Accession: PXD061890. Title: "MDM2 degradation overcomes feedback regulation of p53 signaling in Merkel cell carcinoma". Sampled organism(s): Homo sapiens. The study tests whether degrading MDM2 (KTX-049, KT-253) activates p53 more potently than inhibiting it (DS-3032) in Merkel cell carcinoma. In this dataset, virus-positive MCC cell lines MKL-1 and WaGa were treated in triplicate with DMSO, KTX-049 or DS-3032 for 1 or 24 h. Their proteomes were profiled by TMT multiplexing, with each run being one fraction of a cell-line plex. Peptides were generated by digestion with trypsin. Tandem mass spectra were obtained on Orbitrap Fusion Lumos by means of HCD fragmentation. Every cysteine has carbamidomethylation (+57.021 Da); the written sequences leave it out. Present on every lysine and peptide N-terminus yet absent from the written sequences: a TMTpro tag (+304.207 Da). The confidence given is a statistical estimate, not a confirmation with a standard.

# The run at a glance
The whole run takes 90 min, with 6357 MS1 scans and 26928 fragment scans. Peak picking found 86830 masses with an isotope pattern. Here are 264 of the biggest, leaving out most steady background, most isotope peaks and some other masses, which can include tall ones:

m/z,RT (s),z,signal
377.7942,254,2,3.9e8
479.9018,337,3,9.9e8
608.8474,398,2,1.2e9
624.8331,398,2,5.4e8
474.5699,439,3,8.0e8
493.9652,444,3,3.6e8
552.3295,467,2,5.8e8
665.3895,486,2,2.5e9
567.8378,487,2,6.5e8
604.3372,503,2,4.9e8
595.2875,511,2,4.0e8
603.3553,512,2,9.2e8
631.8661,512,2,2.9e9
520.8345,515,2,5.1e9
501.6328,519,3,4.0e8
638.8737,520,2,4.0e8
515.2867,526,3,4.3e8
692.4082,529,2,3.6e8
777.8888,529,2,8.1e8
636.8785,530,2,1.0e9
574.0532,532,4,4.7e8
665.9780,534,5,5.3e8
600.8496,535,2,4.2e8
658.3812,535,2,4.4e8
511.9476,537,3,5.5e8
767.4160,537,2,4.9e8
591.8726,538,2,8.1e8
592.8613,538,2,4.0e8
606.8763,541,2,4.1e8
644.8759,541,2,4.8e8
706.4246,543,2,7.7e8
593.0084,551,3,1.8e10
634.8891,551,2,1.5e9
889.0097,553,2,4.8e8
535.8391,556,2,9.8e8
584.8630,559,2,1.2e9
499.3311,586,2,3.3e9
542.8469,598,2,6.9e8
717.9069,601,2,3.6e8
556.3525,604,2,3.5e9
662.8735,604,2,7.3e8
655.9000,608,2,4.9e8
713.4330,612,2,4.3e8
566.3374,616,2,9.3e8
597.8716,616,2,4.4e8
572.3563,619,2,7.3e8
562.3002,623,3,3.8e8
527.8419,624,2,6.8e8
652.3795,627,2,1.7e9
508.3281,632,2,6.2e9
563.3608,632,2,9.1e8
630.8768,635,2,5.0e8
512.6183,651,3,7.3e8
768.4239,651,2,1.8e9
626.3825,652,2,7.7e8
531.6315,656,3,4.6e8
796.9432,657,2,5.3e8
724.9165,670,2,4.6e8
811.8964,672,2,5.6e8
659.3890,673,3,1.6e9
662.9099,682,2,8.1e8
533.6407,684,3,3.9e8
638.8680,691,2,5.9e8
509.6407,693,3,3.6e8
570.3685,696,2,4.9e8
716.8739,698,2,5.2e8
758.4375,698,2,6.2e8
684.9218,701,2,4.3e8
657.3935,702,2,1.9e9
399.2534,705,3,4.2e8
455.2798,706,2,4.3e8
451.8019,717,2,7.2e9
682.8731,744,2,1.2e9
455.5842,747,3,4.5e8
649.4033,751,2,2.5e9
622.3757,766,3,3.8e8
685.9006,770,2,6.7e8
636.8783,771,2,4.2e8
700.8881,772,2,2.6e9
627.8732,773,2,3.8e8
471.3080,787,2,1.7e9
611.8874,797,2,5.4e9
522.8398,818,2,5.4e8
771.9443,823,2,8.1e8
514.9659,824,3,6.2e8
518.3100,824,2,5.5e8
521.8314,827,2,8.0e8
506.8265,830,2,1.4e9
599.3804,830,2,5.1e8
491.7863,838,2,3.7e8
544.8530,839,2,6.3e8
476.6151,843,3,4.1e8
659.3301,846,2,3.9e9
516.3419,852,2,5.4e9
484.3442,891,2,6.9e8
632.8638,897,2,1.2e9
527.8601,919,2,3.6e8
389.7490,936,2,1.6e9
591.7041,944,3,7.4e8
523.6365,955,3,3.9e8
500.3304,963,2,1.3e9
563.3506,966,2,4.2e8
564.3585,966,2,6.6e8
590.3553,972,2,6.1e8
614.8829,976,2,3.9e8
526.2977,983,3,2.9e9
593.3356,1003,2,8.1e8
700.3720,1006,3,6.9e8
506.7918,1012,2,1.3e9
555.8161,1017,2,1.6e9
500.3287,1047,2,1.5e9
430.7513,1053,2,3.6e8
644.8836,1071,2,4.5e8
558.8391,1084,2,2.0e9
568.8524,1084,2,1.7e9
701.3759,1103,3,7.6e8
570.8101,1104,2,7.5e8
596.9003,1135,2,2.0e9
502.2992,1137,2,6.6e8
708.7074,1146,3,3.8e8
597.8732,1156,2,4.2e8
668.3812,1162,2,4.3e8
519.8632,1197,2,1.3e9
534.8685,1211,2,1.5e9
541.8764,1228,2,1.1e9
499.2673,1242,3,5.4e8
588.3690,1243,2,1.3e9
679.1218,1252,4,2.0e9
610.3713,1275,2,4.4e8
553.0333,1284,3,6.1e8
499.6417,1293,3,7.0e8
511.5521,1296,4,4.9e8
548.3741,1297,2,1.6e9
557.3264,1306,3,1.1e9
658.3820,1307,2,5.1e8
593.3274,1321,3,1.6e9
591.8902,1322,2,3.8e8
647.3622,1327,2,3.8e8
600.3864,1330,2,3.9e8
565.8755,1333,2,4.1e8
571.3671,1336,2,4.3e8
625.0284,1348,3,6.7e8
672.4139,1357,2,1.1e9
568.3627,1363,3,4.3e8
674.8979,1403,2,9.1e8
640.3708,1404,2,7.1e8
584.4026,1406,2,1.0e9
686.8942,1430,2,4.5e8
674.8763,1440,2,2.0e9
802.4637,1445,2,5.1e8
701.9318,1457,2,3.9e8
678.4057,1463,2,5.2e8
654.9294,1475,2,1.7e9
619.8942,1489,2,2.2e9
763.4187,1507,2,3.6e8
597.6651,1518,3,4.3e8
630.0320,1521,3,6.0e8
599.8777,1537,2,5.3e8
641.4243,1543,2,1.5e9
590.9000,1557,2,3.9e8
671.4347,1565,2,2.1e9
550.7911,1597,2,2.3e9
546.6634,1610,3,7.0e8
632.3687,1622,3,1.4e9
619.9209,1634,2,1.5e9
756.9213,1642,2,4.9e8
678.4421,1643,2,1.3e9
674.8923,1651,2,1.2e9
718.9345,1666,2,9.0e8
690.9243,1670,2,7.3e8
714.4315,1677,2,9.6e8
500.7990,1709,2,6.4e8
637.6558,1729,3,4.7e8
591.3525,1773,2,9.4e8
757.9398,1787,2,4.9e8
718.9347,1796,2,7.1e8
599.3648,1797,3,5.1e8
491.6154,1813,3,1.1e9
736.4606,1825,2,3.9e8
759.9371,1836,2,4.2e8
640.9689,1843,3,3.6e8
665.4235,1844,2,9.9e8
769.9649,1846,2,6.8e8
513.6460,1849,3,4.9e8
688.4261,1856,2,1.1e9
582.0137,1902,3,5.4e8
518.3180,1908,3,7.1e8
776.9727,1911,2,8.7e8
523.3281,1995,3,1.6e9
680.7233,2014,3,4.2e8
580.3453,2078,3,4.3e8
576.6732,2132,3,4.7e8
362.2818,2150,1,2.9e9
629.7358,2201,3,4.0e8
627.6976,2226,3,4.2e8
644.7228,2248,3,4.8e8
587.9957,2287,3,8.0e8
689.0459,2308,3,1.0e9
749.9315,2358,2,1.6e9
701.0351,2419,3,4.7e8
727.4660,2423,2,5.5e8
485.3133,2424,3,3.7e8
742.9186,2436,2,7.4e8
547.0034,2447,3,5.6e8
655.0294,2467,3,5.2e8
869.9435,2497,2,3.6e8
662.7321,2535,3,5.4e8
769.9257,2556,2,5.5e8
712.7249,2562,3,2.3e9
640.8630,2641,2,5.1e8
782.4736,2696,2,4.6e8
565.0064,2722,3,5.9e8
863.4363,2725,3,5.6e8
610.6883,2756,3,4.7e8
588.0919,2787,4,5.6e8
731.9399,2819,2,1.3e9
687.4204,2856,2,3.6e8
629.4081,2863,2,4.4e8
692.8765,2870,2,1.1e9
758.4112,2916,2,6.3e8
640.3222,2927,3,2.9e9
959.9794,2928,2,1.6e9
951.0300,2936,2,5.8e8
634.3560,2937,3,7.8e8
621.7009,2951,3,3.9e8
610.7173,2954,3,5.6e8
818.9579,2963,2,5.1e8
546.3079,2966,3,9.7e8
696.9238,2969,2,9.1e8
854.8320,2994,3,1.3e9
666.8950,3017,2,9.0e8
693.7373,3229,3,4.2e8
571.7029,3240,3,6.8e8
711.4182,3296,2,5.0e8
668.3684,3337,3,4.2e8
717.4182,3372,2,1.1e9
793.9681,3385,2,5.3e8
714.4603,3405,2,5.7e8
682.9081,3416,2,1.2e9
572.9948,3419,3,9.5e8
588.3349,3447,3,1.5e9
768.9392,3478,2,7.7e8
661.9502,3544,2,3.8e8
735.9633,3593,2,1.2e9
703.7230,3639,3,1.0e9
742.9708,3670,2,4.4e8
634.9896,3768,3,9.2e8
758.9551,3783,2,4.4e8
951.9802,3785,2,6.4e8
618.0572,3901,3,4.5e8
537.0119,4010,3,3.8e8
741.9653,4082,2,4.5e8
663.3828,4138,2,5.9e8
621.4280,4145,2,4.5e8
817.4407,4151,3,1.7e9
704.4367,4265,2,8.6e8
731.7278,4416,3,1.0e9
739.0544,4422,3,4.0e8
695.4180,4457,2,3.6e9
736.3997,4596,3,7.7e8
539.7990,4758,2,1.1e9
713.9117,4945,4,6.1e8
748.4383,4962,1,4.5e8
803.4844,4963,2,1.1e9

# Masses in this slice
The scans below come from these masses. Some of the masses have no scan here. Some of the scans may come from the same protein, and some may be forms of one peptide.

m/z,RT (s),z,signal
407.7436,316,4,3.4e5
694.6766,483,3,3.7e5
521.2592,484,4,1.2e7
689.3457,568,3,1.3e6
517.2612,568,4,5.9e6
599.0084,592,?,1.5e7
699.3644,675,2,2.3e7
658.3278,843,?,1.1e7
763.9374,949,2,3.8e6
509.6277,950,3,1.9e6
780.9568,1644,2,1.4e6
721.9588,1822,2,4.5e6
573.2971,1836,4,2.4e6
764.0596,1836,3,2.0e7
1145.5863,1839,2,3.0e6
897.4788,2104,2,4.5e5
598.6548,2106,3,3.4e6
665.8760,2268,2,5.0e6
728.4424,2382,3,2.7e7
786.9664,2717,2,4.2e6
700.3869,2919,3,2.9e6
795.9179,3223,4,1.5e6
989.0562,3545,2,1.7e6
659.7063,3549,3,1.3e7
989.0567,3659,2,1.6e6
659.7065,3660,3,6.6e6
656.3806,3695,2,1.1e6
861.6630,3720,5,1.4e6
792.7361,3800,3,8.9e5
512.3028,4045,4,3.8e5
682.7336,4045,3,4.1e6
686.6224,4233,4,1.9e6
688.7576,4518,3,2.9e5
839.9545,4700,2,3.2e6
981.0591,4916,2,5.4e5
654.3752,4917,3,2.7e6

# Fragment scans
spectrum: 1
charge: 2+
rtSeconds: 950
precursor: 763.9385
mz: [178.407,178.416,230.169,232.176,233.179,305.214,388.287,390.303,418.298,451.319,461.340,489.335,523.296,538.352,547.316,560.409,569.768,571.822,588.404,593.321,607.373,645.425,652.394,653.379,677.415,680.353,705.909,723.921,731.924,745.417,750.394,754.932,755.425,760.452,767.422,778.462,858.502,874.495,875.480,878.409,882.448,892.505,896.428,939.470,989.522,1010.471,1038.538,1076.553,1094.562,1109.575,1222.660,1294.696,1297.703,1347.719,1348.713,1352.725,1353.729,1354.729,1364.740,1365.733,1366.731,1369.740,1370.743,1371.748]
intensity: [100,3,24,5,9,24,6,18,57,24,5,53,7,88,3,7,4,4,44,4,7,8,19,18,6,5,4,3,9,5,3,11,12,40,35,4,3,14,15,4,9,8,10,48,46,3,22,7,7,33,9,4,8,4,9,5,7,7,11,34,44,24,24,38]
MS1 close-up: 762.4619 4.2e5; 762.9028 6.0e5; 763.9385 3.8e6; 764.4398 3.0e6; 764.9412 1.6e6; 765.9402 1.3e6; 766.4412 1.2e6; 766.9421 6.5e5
Candidate: LAVGDNN(deam)SK - good; else LAVGDN(deam)NSK - speculative
The doubt is over which residue is modified.
From: Ras GTPase-activating-like protein IQGAP1 (IQGAP1, P46940)
Labelled peaks, taking the likeliest candidate: 305.214 is cleaved tag, 390.303 is a1, 418.298 is b1, 451.319 is y1, 461.340 is a2, 489.335 is b2, 538.352 is y2, 560.409 is a3, 588.404 is b3, 645.425 is b4, 653.379 is y3, 750.394 is y4-NH3, 754.932 is parent-H2O++, 755.425 is parent-NH3++, 760.452 is b5, 767.422 is y4, 874.495 is b6, 882.448 is y5, 939.470 is y6, 989.522 is b7, 1038.538 is y7, 1076.553 is b8, 1109.575 is y8

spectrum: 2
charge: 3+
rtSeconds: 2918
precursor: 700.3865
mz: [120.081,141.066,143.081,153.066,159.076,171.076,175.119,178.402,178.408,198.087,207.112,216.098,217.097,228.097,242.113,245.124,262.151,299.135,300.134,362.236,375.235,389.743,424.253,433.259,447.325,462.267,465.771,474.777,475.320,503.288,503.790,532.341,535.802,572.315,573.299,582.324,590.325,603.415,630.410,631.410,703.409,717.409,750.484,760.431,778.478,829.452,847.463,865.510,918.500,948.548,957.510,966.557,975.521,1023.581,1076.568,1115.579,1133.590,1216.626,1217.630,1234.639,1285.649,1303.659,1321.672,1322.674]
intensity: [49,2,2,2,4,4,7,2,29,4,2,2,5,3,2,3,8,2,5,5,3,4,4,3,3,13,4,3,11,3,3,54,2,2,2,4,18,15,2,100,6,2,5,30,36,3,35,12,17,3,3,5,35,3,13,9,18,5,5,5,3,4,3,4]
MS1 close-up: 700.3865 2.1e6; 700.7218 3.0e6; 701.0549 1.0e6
Candidate: GIGVFSTGTGASGIQSLSR - firm
From: INO80 complex subunit D (INO80D, Q53TQ3)
Labelled peaks: 120.081 is Imm-F, 141.066 is int. TG-H2O, 159.076 is int. TG, 175.119 is y1, 198.087 is int. QS-H2O, 216.098 is int. QS, 245.124 is y2-NH3, 262.151 is y2, 362.236 is b1, 375.235 is y3, 447.325 is a2, 462.267 is y4, 475.320 is b2, 532.341 is b3, 572.315 is y5-H2O, 573.299 is y5-NH3, 590.325 is y5, 603.415 is a4, 631.410 is b4, 703.409 is y6, 750.484 is a5, 760.431 is y7, 778.478 is b5, 829.452 is y8-H2O, 847.463 is y8, 865.510 is b6, 918.500 is y9, 948.548 is b7-H2O, 957.510 is y10-H2O, 966.557 is b7, 975.521 is y10, 1023.581 is b8, 1076.568 is y11, 1115.579 is y12-H2O, 1133.590 is y12, 1216.626 is y13-H2O, 1217.630 is y13-H2O iso1, 1234.639 is y13, 1303.659 is y14-H2O, 1321.672 is y14, 1322.674 is y14 iso1

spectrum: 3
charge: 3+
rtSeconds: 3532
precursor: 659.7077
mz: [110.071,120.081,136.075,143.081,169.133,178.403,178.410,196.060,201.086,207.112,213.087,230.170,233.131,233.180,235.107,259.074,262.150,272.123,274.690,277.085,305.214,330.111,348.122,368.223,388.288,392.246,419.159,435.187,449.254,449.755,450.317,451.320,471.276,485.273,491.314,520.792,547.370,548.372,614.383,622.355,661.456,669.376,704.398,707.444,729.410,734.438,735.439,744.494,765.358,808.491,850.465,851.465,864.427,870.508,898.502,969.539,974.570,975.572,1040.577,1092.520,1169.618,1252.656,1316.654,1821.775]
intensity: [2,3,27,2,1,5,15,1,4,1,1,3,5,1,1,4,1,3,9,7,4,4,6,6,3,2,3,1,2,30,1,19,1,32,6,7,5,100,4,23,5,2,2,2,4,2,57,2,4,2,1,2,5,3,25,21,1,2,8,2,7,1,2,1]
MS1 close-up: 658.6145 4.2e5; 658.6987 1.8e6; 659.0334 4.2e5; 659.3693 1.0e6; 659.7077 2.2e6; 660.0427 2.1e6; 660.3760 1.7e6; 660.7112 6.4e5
Candidate: SVMLYAAEM(ox)IPK - firm
From: Signal recognition particle 19 kDa protein (SRP19, P09132)
Labelled peaks: 136.075 is Imm-Y, 143.081 is int. AA, 201.086 is int. AE, 207.112 is int. YA-CO, 235.107 is int. YA, 259.074 is int. EM(ox)-H2O, 272.123 is int. AAE, 274.690 is y2++, 277.085 is int. EM(ox), 305.214 is cleaved tag, 330.111 is int. AEM(ox)-H2O, 348.122 is int. AEM(ox), 392.246 is b1, 419.159 is int. AAEM(ox), 435.187 is int. YAAE, 451.320 is y1, 491.314 is b2, 548.372 is y2, 622.355 is b3, 661.456 is y3, 669.376 is y9-H2O++, 707.444 is a4, 735.439 is b4, 744.494 is y4-CH4SO, 808.491 is y4, 870.508 is a5, 898.502 is b5, 969.539 is b6, 1040.577 is b7, 1169.618 is b8, 1252.656 is b9-CH4SO, 1316.654 is b9

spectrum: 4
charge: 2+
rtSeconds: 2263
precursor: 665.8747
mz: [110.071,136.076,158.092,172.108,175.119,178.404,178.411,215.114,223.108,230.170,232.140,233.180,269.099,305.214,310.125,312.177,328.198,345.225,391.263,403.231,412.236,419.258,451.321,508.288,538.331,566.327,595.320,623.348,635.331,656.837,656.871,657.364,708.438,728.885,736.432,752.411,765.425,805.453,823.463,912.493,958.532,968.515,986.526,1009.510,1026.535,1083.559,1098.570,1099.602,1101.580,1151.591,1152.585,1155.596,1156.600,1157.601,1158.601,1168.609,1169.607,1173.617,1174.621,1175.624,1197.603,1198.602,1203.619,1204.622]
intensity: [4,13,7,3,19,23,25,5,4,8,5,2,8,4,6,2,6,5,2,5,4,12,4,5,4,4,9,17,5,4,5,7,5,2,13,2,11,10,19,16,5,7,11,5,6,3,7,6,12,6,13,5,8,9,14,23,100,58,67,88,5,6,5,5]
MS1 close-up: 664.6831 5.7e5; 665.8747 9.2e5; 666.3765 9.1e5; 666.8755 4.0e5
Candidate: NFGISYLGR - firm
From: TBC1 domain family member 25 (TBC1D25, Q3MII6)
Labelled peaks: 136.076 is Imm-Y, 158.092 is y1-NH3, 175.119 is y1, 215.114 is y2-NH3, 232.140 is y2, 305.214 is cleaved tag, 328.198 is y3-NH3, 345.225 is y3, 391.263 is a1, 419.258 is b1, 508.288 is y4, 538.331 is a2, 566.327 is b2, 595.320 is y5, 623.348 is b3, 656.871 is parent-H2O++, 657.364 is parent-NH3++, 708.438 is a4, 736.432 is b4, 765.425 is y7, 805.453 is b5-H2O, 823.463 is b5, 912.493 is y8, 958.532 is a6, 968.515 is b6-H2O, 986.526 is b6, 1099.602 is b7

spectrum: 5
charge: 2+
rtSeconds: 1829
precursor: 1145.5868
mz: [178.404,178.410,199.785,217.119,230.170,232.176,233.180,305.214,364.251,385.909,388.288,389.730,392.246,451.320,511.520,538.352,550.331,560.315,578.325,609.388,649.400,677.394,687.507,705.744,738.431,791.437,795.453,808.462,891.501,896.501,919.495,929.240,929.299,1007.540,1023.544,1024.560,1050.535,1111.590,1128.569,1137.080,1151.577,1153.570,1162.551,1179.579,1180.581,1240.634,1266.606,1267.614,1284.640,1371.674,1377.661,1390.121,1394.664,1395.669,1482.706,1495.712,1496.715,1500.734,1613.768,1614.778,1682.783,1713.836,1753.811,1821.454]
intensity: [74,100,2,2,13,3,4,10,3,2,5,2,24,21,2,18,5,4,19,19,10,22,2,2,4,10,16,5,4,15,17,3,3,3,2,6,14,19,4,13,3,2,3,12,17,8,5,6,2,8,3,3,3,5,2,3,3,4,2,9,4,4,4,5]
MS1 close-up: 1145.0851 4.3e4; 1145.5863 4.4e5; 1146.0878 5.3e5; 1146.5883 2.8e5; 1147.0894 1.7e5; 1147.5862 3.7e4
Candidate: SWVNQMESQTGEASK - firm
From: Ras GTPase-activating-like protein IQGAP1 (IQGAP1, P46940)
Labelled peaks: 305.214 is cleaved tag, 364.251 is a1, 392.246 is b1, 451.320 is y1, 538.352 is y2, 550.331 is a2, 560.315 is b2-H2O, 578.325 is b2, 609.388 is y3, 649.400 is a3, 677.394 is b3, 738.431 is y4, 791.437 is b4, 795.453 is y5, 891.501 is a5, 896.501 is y6, 919.495 is b5, 1007.540 is y7-NH3, 1024.560 is y7, 1050.535 is b6, 1111.590 is y8, 1137.080 is parent-NH3++, 1151.577 is a7, 1162.551 is b7-NH3, 1179.579 is b7, 1180.581 is b7 iso1, 1240.634 is y9, 1266.606 is b8, 1267.614 is b8 iso1, 1371.674 is y10, 1394.664 is b9, 1395.669 is b9 iso1, 1482.706 is y11-NH3, 1495.712 is b10, 1496.715 is b10 iso1, 1613.768 is y12

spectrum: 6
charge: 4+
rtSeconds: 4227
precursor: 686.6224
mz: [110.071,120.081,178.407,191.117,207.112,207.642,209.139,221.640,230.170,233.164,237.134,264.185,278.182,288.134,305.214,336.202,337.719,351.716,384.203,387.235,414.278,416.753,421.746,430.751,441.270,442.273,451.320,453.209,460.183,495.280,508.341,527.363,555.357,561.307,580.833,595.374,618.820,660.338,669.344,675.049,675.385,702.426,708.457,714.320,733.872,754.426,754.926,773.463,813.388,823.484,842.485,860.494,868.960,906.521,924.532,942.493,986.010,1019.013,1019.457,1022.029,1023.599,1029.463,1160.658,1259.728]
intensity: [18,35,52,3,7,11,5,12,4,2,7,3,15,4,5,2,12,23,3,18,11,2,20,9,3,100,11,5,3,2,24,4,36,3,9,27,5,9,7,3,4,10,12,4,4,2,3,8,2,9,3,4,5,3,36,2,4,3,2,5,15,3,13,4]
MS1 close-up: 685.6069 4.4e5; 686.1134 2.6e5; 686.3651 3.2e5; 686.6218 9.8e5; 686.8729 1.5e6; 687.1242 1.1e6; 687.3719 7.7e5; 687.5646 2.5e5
Candidate: HIFASFNDTFVHVTDLSGK - firm
From: Small ribosomal subunit protein uS11 (RPS14, P62263)
Labelled peaks: 110.071 is Imm-H, 120.081 is Imm-F, 209.139 is int. VH-CO, 221.640 is b1++, 237.134 is int. VH, 278.182 is b2++, 305.214 is cleaved tag, 336.202 is int. VHV, 351.716 is b3++, 384.203 is int. FVH, 387.235 is b4++, 414.278 is a1, 421.746 is b5-H2O++, 430.751 is b5++, 442.273 is b1, 451.320 is y1, 453.209 is int. HVTD, 495.280 is b6-H2O++, 508.341 is y2, 527.363 is a2, 555.357 is b2, 561.307 is b7++, 580.833 is y8++, 595.374 is y3, 618.820 is b8++, 660.338 is b9-H2O++, 669.344 is b9++, 702.426 is b3, 708.457 is y4, 733.872 is b10-H2O++, 754.426 is y11++, 754.926 is y11++ iso1, 773.463 is b4, 823.484 is y5, 842.485 is b5-H2O, 860.494 is b5, 868.960 is y13++, 906.521 is y6-H2O, 924.532 is y6, 942.493 is y14++, 986.010 is y15++, 1023.599 is y7, 1160.658 is y8, 1259.728 is y9

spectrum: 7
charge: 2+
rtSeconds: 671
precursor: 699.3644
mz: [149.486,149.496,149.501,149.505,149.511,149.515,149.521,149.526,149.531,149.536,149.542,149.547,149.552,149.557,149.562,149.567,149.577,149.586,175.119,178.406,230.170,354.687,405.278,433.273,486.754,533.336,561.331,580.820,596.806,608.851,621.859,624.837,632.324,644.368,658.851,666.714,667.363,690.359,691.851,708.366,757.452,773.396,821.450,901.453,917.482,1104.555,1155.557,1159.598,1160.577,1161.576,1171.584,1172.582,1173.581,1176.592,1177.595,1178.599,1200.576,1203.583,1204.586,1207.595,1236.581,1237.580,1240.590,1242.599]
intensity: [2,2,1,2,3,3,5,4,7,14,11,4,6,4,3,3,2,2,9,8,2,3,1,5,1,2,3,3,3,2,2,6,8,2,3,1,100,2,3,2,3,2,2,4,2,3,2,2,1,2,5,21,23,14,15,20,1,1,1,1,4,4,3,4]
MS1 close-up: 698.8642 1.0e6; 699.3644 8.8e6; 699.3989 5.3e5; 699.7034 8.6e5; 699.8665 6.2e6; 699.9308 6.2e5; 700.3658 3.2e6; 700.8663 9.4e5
Candidate: QQM(ox)LCLER - good
From: Neural proliferation differentiation and control protein 1 (NPDC1, Q9NQX5)
Labelled peaks: 175.119 is y1, 405.278 is a1, 433.273 is b1, 533.336 is a2, 561.331 is b2, 644.368 is b3-CH4SO, 667.363 is parent-CH4SO++, 690.359 is y5, 708.366 is b3, 757.452 is b4-CH4SO, 773.396 is y6-CH4SO, 821.450 is b4, 901.453 is y7-CH4SO, 917.482 is b5-CH4SO

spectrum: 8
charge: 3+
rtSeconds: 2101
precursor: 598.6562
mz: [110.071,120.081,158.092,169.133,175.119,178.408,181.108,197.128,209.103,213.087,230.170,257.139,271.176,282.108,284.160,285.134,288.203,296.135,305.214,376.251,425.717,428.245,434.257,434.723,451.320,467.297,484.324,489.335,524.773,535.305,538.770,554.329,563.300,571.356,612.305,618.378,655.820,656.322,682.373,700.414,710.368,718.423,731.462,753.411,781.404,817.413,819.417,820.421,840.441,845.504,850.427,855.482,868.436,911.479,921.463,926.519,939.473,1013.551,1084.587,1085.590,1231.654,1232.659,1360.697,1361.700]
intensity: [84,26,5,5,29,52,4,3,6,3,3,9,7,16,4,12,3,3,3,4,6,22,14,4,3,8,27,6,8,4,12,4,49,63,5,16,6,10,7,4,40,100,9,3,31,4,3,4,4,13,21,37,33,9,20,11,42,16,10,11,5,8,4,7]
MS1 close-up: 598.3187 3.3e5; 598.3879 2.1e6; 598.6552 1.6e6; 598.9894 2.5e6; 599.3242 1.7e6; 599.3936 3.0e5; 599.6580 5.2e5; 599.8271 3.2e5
Candidate: EEFASAHFSPVLR - firm
From: Telomere length regulation protein TEL2 homolog (TELO2, Q9Y4R8)
Labelled peaks: 110.071 is Imm-H, 120.081 is Imm-F, 158.092 is y1-NH3, 169.133 is int. PV-CO, 175.119 is y1, 181.108 is int. AH-CO, 197.128 is int. PV, 209.103 is int. AH, 257.139 is int. HF-CO, 271.176 is y2-NH3, 284.160 is int. SPV, 285.134 is int. HF, 288.203 is y2, 296.135 is int. SAH, 305.214 is cleaved tag, 428.245 is y7++, 434.257 is b1, 467.297 is y4-NH3, 484.324 is y4, 535.305 is a2, 538.770 is b7++, 554.329 is y5-NH3, 563.300 is b2, 571.356 is y5, 612.305 is b8++, 655.820 is b9++, 656.322 is b9++ iso1, 682.373 is a3, 700.414 is y6-H2O, 710.368 is b3, 718.423 is y6, 753.411 is a4, 781.404 is b4, 840.441 is a5, 850.427 is b5-H2O, 855.482 is y7, 868.436 is b5, 911.479 is a6, 921.463 is b6-H2O, 926.519 is y8, 939.473 is b6, 1013.551 is y9, 1084.587 is y10, 1085.590 is y10 iso1, 1231.654 is y11, 1360.697 is y12, 1361.700 is y12 iso1

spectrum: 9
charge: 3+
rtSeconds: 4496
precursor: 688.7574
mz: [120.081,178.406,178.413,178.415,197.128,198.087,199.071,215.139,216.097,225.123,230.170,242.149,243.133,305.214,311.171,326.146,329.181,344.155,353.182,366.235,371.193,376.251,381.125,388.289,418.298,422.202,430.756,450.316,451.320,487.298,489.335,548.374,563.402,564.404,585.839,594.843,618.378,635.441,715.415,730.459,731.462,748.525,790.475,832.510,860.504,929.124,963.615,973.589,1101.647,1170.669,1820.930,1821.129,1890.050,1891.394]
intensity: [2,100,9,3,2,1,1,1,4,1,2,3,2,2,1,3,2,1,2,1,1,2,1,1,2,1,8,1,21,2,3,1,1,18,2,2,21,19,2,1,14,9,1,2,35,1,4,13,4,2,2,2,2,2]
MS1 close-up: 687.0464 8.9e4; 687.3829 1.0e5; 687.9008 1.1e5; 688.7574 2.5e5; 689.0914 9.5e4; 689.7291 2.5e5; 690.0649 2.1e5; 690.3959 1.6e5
Candidate: ALEIELQSQLALK - firm
From: Keratin, type I cytoskeletal 10 (KRT10, P13645) (or a close relative)
Labelled peaks: 198.087 is int. QS-H2O, 215.139 is int. LE-CO, 216.097 is int. QS, 225.123 is int. LE-H2O, 242.149 is int. LQ, 243.133 is int. LE, 305.214 is cleaved tag, 311.171 is int. LQS-H2O, 326.146 is int. QSQ-H2O, 329.181 is int. LQS, 344.155 is int. QSQ, 353.182 is int. ELQ-H2O, 371.193 is int. ELQ, 376.251 is b1, 451.320 is y1, 489.335 is b2, 564.404 is y2, 618.378 is b3, 635.441 is y3, 731.462 is b4, 748.525 is y4, 832.510 is a5, 860.504 is b5, 963.615 is y6, 973.589 is b6, 1101.647 is b7, 1170.669 is b8-H2O

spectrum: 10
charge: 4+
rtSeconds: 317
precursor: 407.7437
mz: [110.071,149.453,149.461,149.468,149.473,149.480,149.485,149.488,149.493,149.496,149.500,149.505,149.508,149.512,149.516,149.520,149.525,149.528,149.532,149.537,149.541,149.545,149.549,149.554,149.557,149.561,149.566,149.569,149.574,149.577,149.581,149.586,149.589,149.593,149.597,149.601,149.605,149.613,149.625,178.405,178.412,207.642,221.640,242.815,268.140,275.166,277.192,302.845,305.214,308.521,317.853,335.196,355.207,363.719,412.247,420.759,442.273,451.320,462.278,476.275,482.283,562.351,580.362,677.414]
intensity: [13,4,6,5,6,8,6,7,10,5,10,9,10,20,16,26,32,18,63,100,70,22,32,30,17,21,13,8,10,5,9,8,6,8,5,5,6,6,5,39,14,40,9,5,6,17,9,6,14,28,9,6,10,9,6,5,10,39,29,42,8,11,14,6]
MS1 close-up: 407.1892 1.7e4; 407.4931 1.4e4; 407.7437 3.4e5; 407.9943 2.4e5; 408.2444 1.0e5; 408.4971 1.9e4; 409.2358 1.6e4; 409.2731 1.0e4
Candidate: HQRPQPEK - firm
From: Pre-mRNA-splicing factor SLU7 (SLU7, O95391)
Labelled peaks: 110.071 is Imm-H, 221.640 is b1++, 242.815 is b3+++, 275.166 is b4+++, 305.214 is cleaved tag, 317.853 is b5+++, 355.207 is b3-NH3++, 363.719 is b3++, 412.247 is b4++, 442.273 is b1, 451.320 is y1, 476.275 is b5++, 562.351 is y2-H2O, 580.362 is y2, 677.414 is y3

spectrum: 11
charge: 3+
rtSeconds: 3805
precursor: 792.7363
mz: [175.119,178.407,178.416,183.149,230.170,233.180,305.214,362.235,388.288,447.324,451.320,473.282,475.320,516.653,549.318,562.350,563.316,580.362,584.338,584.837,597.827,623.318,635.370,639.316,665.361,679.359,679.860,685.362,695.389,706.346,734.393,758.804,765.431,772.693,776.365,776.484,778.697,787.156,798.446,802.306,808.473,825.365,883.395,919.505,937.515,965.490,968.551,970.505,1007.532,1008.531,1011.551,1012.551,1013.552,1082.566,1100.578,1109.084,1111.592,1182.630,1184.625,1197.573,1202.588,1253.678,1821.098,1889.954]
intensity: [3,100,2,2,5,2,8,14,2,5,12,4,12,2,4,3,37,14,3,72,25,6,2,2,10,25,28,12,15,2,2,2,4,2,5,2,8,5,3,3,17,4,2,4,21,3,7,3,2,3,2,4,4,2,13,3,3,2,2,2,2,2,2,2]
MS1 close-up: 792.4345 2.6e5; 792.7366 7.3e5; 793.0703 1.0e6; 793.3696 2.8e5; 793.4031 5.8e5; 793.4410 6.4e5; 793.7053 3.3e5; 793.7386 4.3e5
Candidate: no reliable match

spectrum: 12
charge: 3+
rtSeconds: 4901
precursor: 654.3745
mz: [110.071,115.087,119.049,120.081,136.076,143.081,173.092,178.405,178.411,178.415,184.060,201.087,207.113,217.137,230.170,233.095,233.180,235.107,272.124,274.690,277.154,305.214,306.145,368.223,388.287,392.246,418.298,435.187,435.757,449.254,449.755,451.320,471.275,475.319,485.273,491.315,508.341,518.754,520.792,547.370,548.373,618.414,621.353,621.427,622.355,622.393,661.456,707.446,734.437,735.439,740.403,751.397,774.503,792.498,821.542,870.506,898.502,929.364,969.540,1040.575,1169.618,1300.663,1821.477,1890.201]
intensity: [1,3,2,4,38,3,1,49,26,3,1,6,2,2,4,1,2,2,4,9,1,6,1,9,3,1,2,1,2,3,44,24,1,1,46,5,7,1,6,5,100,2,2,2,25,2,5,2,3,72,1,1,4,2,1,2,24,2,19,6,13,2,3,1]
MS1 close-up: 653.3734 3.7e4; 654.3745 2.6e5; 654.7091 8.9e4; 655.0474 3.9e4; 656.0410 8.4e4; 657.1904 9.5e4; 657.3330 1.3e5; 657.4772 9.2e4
Relative to scan 3, this peptide measures about 16.00 Da lighter. Recurring here: that scan's b5, b6, b7, b8, y1, y2, y2++ and y3. Moved by the same mass: that scan's b9 to 1300.663, y4 to 792.498.
Candidate: SVMLYAAEMIPK - firm
From: Signal recognition particle 19 kDa protein (SRP19, P09132)
Labelled peaks: 115.087 is int. AA-CO, 136.076 is Imm-Y, 143.081 is int. AA, 173.092 is int. AE-CO, 201.087 is int. AE, 207.113 is int. YA-CO, 235.107 is int. YA, 272.124 is int. AAE, 274.690 is y2++, 277.154 is int. LY, 305.214 is cleaved tag, 306.145 is int. YAA, 392.246 is b1, 435.187 is int. YAAE, 451.320 is y1, 491.315 is b2, 548.373 is y2, 622.355 is b3, 661.456 is y3, 707.446 is a4, 735.439 is b4, 792.498 is y4, 870.506 is a5, 898.502 is b5, 969.540 is b6, 1040.575 is b7, 1169.618 is b8, 1300.663 is b9

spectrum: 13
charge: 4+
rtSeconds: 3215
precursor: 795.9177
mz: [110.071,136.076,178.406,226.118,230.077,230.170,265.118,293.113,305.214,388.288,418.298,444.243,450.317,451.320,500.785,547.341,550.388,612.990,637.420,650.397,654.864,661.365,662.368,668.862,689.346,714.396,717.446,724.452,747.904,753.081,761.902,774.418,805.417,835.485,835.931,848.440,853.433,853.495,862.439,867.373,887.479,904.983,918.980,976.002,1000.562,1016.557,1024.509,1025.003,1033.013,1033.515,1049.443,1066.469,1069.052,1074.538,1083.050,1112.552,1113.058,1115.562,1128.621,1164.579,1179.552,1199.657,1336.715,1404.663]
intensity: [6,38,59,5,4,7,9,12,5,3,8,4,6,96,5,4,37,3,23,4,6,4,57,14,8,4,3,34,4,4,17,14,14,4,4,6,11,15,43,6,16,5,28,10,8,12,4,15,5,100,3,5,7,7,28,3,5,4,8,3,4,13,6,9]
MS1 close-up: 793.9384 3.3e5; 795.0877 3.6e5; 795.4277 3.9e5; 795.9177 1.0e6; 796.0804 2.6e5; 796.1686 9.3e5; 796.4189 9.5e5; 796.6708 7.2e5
Candidate: IEDPQIQAHWSNINDVYESSVK - firm
From: Mediator of RNA polymerase II transcription subunit 17 (MED17, Q9NVC6)
Labelled peaks: 110.071 is Imm-H, 136.076 is Imm-Y, 226.118 is int. PQ, 230.077 is int. ND, 265.118 is int. YE-CO, 293.113 is int. YE, 305.214 is cleaved tag, 418.298 is b1, 451.320 is y1, 547.341 is b2, 550.388 is y2, 637.420 is y3, 662.368 is b3, 668.862 is b9++, 724.452 is y4, 761.902 is b10++, 805.417 is b11++, 835.485 is y5-H2O, 853.433 is b12-H2O++, 853.495 is y5, 862.439 is b12++, 887.479 is b5, 918.980 is b13++, 976.002 is b14++, 1000.562 is b6, 1016.557 is y6, 1024.509 is b15-H2O++, 1025.003 is b15-NH3++, 1033.515 is b15++, 1074.538 is b16-NH3++, 1083.050 is b16++, 1128.621 is b7, 1164.579 is b17++, 1199.657 is b8, 1336.715 is b9

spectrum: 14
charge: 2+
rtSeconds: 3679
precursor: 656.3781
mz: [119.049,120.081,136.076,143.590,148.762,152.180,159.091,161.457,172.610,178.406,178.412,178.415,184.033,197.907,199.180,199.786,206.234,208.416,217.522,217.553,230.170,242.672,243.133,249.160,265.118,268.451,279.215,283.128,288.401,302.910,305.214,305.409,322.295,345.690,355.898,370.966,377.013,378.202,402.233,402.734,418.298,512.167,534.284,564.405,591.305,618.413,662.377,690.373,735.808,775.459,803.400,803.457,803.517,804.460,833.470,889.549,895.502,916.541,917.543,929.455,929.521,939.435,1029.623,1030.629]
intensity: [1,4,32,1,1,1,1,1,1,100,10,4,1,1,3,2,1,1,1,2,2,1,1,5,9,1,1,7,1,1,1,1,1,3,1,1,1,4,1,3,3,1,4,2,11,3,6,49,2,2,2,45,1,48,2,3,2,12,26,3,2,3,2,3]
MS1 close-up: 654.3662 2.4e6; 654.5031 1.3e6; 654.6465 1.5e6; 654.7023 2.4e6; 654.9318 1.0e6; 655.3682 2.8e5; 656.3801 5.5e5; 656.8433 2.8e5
Candidate: NDGVLLLYT - good
From: Zinc finger MYM-type protein 5 (ZMYM5, Q9UJ78)
Labelled peaks: 136.076 is Imm-Y, 265.118 is y2-H2O, 283.128 is y2, 305.214 is cleaved tag, 378.202 is y3-H2O, 534.284 is b2, 591.305 is b3, 662.377 is a4, 690.373 is b4, 775.459 is a5, 803.457 is b5, 916.541 is b6, 1029.623 is b7

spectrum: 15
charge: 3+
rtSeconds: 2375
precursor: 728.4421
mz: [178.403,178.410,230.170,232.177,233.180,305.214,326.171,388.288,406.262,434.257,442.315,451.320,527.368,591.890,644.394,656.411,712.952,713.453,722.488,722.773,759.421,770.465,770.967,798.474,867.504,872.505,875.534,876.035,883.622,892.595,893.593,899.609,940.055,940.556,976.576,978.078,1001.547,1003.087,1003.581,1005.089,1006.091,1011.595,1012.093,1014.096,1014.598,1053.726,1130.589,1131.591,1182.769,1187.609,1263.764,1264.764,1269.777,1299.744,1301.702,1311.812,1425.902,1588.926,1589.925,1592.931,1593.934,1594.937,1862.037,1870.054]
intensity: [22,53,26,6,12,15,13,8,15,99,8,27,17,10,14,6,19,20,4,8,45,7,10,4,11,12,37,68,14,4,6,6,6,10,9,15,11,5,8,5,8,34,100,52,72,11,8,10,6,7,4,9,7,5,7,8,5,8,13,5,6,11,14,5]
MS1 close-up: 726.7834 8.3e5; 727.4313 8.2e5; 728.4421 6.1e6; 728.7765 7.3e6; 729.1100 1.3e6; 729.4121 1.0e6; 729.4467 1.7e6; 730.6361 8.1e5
Candidate: EPIDIEEGIKK - firm
From: Succinate--CoA ligase [ADP-forming] subunit beta, mitochondrial (SUCLA2, Q9P2R7)
Labelled peaks: 305.214 is cleaved tag, 326.171 is int. PID, 406.262 is a1, 434.257 is b1, 442.315 is y2++, 451.320 is y1, 527.368 is y4++, 591.890 is y5++, 644.394 is b3, 656.411 is y6++, 712.952 is y7++, 713.453 is y7++ iso1, 722.773 is parent-NH3+++, 759.421 is b4, 770.465 is y8++, 770.967 is y8++ iso1, 872.505 is b5, 875.534 is y10++, 876.035 is y10++ iso1, 883.622 is y2, 1001.547 is b6, 1053.726 is y4, 1130.589 is b7, 1131.591 is b7 iso1, 1182.769 is y5, 1187.609 is b8, 1311.812 is y6

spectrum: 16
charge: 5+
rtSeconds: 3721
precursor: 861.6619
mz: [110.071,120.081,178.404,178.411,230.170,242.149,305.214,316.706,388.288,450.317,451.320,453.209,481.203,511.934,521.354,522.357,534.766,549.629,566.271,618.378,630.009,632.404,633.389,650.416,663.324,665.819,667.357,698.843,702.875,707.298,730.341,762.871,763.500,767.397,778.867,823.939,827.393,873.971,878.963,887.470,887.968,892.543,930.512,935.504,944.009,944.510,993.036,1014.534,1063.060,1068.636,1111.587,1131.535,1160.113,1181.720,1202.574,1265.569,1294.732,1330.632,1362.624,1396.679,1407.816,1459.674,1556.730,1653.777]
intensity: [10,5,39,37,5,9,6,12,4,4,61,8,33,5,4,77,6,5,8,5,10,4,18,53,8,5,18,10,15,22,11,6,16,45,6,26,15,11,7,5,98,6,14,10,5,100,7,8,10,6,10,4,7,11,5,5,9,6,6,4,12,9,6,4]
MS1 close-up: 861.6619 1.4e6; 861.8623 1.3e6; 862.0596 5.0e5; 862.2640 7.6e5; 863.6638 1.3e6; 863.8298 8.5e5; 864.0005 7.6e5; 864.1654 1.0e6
Candidate: no peptide assigned

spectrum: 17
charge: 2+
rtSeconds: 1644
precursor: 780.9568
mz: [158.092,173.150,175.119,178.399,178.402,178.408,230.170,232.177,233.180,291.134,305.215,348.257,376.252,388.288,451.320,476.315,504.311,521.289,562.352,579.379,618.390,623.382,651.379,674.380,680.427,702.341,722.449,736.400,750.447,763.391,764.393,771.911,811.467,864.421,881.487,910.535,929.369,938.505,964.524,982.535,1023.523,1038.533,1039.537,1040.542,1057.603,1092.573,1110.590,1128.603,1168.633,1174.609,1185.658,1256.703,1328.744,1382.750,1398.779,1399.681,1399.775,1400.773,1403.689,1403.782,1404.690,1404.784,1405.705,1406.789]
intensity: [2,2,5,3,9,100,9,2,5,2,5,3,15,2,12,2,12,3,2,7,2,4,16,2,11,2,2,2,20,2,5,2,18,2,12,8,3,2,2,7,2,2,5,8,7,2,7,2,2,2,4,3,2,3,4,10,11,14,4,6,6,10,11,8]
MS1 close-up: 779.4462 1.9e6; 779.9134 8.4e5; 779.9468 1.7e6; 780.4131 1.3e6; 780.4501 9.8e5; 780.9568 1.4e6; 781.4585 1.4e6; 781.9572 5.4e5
Candidate: AQFVMTQK - firm
From: Telomere length regulation protein TEL2 homolog (TELO2, Q9Y4R8)
Labelled peaks: 305.215 is cleaved tag, 348.257 is a1, 376.252 is b1, 451.320 is y1, 476.315 is a2, 504.311 is b2, 562.352 is y2-NH3, 579.379 is y2, 623.382 is a3, 651.379 is b3, 680.427 is y3, 722.449 is a4, 750.447 is b4, 811.467 is y4, 881.487 is b5, 910.535 is y5, 964.524 is b6-H2O, 982.535 is b6, 1057.603 is y6, 1110.590 is b7, 1168.633 is y7-NH3, 1185.658 is y7

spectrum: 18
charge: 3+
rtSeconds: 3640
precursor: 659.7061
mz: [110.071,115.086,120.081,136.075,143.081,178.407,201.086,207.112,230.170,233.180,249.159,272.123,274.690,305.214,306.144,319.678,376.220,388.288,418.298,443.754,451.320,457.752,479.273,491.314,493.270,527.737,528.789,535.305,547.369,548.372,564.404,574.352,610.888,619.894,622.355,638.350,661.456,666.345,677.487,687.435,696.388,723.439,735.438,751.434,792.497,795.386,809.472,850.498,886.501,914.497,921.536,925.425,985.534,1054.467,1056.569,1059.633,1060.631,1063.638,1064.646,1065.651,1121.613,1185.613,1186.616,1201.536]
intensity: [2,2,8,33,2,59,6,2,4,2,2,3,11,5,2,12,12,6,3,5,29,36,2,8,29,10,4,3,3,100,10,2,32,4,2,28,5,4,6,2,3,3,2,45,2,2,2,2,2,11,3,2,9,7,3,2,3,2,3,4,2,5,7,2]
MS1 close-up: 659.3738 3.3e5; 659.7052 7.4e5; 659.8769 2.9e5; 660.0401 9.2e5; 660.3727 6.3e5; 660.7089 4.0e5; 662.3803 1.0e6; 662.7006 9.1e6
Same precursor as scan 3, but 2 min later. A modification may sit on another residue here, which would move the fragments between the two sites. The peaks in common include that scan's b2, y1, y2, y2++ and y3.
Candidate: SVM(ox)LYAAEMIPK - firm
From: Signal recognition particle 19 kDa protein (SRP19, P09132)
Labelled peaks: 115.086 is int. AA-CO, 136.075 is Imm-Y, 143.081 is int. AA, 201.086 is int. AE, 272.123 is int. AAE, 274.690 is y2++, 305.214 is cleaved tag, 306.144 is int. YAA, 451.320 is y1, 491.314 is b2, 548.372 is y2, 574.352 is b3-CH4SO, 638.350 is b3, 661.456 is y3, 687.435 is b4-CH4SO, 723.439 is a4, 751.434 is b4, 792.497 is y4, 850.498 is b5-CH4SO, 886.501 is a5, 914.497 is b5, 921.536 is y5, 985.534 is b6, 1056.569 is b7, 1121.613 is b8-CH4SO, 1185.613 is b8, 1186.616 is b8 iso1

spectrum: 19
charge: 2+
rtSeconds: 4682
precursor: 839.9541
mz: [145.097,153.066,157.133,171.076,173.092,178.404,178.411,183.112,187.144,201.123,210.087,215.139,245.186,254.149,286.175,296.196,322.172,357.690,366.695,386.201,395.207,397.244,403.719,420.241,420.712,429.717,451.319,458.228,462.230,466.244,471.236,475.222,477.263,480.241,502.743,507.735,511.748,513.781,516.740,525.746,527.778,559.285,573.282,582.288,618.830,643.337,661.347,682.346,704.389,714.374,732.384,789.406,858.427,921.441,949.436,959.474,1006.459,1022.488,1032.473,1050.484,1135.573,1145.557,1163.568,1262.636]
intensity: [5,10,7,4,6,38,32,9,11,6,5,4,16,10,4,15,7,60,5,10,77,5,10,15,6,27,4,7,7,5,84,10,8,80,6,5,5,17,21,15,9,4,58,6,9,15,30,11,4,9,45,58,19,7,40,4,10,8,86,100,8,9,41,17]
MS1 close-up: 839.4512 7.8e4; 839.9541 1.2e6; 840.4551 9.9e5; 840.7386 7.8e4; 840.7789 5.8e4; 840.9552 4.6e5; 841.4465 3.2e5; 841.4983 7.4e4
Candidate: no reliable match

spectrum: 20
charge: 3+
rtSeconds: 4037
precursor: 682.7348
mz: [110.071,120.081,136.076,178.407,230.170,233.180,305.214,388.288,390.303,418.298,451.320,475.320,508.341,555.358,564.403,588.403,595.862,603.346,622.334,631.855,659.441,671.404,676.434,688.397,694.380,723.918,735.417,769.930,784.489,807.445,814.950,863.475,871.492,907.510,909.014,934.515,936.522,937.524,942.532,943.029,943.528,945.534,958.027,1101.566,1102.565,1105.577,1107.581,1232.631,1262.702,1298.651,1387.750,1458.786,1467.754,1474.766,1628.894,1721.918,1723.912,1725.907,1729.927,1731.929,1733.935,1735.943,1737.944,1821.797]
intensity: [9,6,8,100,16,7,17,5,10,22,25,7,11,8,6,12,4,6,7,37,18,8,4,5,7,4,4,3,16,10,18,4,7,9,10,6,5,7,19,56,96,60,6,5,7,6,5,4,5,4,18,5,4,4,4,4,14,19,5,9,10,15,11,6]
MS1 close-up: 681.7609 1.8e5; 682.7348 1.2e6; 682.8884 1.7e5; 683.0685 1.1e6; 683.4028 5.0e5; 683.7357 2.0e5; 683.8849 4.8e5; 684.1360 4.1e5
Candidate: LGLAPQIQDLYGK plus a sodium ion in place of a proton (+21.982 Da), site not determined - good
From: Ras GTPase-activating-like protein IQGAP1 (IQGAP1, P46940)
Labelled peaks: 136.076 is Imm-Y, 305.214 is cleaved tag, 390.303 is a1, 418.298 is b1, 451.320 is y1, 475.320 is b2, 508.341 is y2, 588.403 is b3, 659.441 is b4, 671.404 is y3, 694.380 is y9++, 784.489 is y4, 814.950 is y12++, 1262.702 is b9, 1387.750 is y9, 1458.786 is y10, 1628.894 is y12

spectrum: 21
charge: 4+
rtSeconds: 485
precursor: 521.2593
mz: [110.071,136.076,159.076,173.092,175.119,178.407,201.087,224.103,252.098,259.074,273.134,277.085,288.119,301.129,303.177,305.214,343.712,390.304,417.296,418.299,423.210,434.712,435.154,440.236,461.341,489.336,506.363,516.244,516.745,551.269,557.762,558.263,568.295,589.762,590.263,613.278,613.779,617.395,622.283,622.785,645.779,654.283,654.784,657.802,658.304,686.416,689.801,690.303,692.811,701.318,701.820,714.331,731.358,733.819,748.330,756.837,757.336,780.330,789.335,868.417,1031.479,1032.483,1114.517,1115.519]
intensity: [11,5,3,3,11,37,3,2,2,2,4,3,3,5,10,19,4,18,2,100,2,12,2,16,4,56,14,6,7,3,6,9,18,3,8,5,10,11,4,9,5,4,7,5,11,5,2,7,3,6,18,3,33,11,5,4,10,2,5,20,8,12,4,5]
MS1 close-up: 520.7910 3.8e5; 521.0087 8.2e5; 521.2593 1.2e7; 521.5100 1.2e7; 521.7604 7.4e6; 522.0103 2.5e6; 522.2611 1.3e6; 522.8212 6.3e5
Candidate: LAQSAEM(ox)YHYQHQR - firm
From: Neural proliferation differentiation and control protein 1 (NPDC1, Q9NQX5)
Labelled peaks: 110.071 is Imm-H, 136.076 is Imm-Y, 159.076 is int. SA, 173.092 is int. AE-CO, 175.119 is y1, 201.087 is int. AE, 259.074 is int. EM(ox)-H2O, 273.134 is int. YH-CO, 277.085 is int. EM(ox), 288.119 is int. SAE, 301.129 is int. YH, 303.177 is y2, 305.214 is cleaved tag, 390.304 is a1, 418.299 is b1, 423.210 is y3-NH3, 434.712 is y6++, 435.154 is int. SAEM(ox), 440.236 is y3, 461.341 is a2, 489.336 is b2, 516.244 is y7++, 516.745 is y7++ iso1, 551.269 is y4-NH3, 557.762 is y8-CH4SO++, 568.295 is y4, 589.762 is y8++, 617.395 is b3, 622.283 is y9-CH4SO++, 654.283 is y9++, 657.802 is y10-CH4SO++, 686.416 is b4-H2O, 689.801 is y10++, 714.331 is y5-NH3, 731.358 is y5, 868.417 is y6, 1031.479 is y7, 1114.517 is y8-CH4SO, 1115.519 is y8-CH4SO iso1

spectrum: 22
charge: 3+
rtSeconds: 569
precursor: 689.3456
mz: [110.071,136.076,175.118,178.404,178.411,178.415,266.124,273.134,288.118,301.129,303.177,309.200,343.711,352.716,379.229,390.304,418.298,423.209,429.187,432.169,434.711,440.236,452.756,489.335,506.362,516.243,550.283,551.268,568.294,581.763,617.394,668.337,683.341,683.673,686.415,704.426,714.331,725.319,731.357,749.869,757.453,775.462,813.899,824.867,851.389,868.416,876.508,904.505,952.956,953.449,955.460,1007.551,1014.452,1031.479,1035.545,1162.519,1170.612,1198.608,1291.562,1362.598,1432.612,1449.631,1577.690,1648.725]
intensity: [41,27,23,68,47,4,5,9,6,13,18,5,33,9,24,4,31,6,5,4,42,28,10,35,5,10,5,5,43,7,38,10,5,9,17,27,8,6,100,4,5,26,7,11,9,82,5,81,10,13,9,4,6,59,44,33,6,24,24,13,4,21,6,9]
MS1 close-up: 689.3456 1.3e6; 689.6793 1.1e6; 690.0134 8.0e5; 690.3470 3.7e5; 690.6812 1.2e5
Relative to scan 21, this peptide measures about 15.99 Da lighter. Recurring here: scan 21's y2, y3, y4, y5, y6, y6++, y7 and y7++. Shifted by that mass, divided by the ion's charge: that scan's y8++ to 581.763.
Candidate: LAQSAEMYHYQHQR - firm
From: Neural proliferation differentiation and control protein 1 (NPDC1, Q9NQX5)
Labelled peaks: 110.071 is Imm-H, 136.076 is Imm-Y, 175.118 is y1, 266.124 is int. QH, 273.134 is int. YH-CO, 288.118 is int. SAE, 301.129 is int. YH, 303.177 is y2, 390.304 is a1, 418.298 is b1, 423.209 is y3-NH3, 429.187 is int. HYQ, 432.169 is int. MYH, 434.711 is y6++, 440.236 is y3, 489.335 is b2, 516.243 is y7++, 550.283 is y4-H2O, 551.268 is y4-NH3, 568.294 is y4, 581.763 is y8++, 617.394 is b3, 668.337 is b9++, 683.341 is parent-H2O+++, 683.673 is parent-NH3+++, 686.415 is b4-H2O, 704.426 is b4, 714.331 is y5-NH3, 725.319 is y11++, 731.357 is y5, 749.869 is b10++, 757.453 is b5-H2O, 775.462 is b5, 813.899 is b11++, 824.867 is y13++, 851.389 is y6-NH3, 868.416 is y6, 876.508 is a6, 904.505 is b6, 1007.551 is a7, 1014.452 is y7-NH3, 1031.479 is y7, 1035.545 is b7, 1162.519 is y8, 1170.612 is a8, 1198.608 is b8, 1291.562 is y9, 1362.598 is y10, 1432.612 is y11-NH3, 1449.631 is y11, 1577.690 is y12, 1648.725 is y13

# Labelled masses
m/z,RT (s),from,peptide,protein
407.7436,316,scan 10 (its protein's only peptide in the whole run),HQRPQPEK,SLU7 (rests on one peptide)
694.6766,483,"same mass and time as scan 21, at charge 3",LAQSAEM(ox)YHYQHQR,NPDC1
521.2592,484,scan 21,LAQSAEM(ox)YHYQHQR,NPDC1
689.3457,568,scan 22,LAQSAEMYHYQHQR,NPDC1
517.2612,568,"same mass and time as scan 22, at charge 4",LAQSAEMYHYQHQR,NPDC1
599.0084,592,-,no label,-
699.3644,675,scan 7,QQM(ox)LCLER,NPDC1
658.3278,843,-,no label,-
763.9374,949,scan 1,LAVGDNN(deam)SK (site uncertain),IQGAP1
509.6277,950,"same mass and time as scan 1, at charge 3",LAVGDNN(deam)SK (site uncertain),IQGAP1
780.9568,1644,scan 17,AQFVMTQK,TELO2
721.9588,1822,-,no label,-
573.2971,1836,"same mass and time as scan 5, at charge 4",SWVNQMESQTGEASK,IQGAP1
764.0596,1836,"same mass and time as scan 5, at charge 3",SWVNQMESQTGEASK,IQGAP1
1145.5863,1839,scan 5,SWVNQMESQTGEASK,IQGAP1
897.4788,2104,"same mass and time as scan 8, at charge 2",EEFASAHFSPVLR,TELO2
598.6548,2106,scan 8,EEFASAHFSPVLR,TELO2
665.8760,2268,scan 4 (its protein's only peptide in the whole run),NFGISYLGR,TBC1D25 (rests on one peptide)
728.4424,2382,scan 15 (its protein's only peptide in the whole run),EPIDIEEGIKK,SUCLA2 (rests on one peptide)
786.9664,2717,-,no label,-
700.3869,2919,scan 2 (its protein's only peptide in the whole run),GIGVFSTGTGASGIQSLSR,INO80D (rests on one peptide)
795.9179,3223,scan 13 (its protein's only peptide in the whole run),IEDPQIQAHWSNINDVYESSVK,MED17 (rests on one peptide)
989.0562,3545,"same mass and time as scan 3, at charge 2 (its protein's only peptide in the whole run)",SVMLYAAEM(ox)IPK,SRP19 (rests on one peptide)
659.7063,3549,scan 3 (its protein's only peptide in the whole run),SVMLYAAEM(ox)IPK,SRP19 (rests on one peptide)
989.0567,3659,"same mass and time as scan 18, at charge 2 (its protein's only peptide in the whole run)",SVM(ox)LYAAEMIPK,SRP19 (rests on one peptide)
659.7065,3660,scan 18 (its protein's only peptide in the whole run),SVM(ox)LYAAEMIPK,SRP19 (rests on one peptide)
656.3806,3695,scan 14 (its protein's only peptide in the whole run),NDGVLLLYT,ZMYM5 (rests on one peptide)
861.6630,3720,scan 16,no label,-
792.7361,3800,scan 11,no label,-
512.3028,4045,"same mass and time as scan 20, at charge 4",LGLAPQIQDLYGK with a sodium ion in place of a proton (+21.982 Da) (unlocalised),IQGAP1
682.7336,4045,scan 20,"LGLAPQIQDLYGK, carrying a sodium ion in place of a proton (+21.982 Da) at an undetermined site",IQGAP1
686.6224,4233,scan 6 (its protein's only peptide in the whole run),HIFASFNDTFVHVTDLSGK,RPS14 (rests on one peptide)
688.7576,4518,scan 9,ALEIELQSQLALK,KRT10 (or a close relative)
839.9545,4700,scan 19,no label,-
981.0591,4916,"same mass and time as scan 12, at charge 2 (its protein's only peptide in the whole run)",SVMLYAAEMIPK,SRP19 (rests on one peptide)
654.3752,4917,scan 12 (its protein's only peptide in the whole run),SVMLYAAEMIPK,SRP19 (rests on one peptide)

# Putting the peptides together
- Scans 1, 5 and 20: 3 peptides of Ras GTPase-activating-like protein IQGAP1 (IQGAP1, P46940). These scans cover residues 162-174, 676-684 and 1097-1111 of its 1657 residues.
- Scans 7, 21 and 22: 2 peptides of Neural proliferation differentiation and control protein 1 (NPDC1, Q9NQX5). These scans cover residues 242-263 of its 325 residues.
- Scans 8 and 17: 2 peptides of Telomere length regulation protein TEL2 homolog (TELO2, Q9Y4R8). These scans cover residues 52-64 and 295-302 of its 837 residues.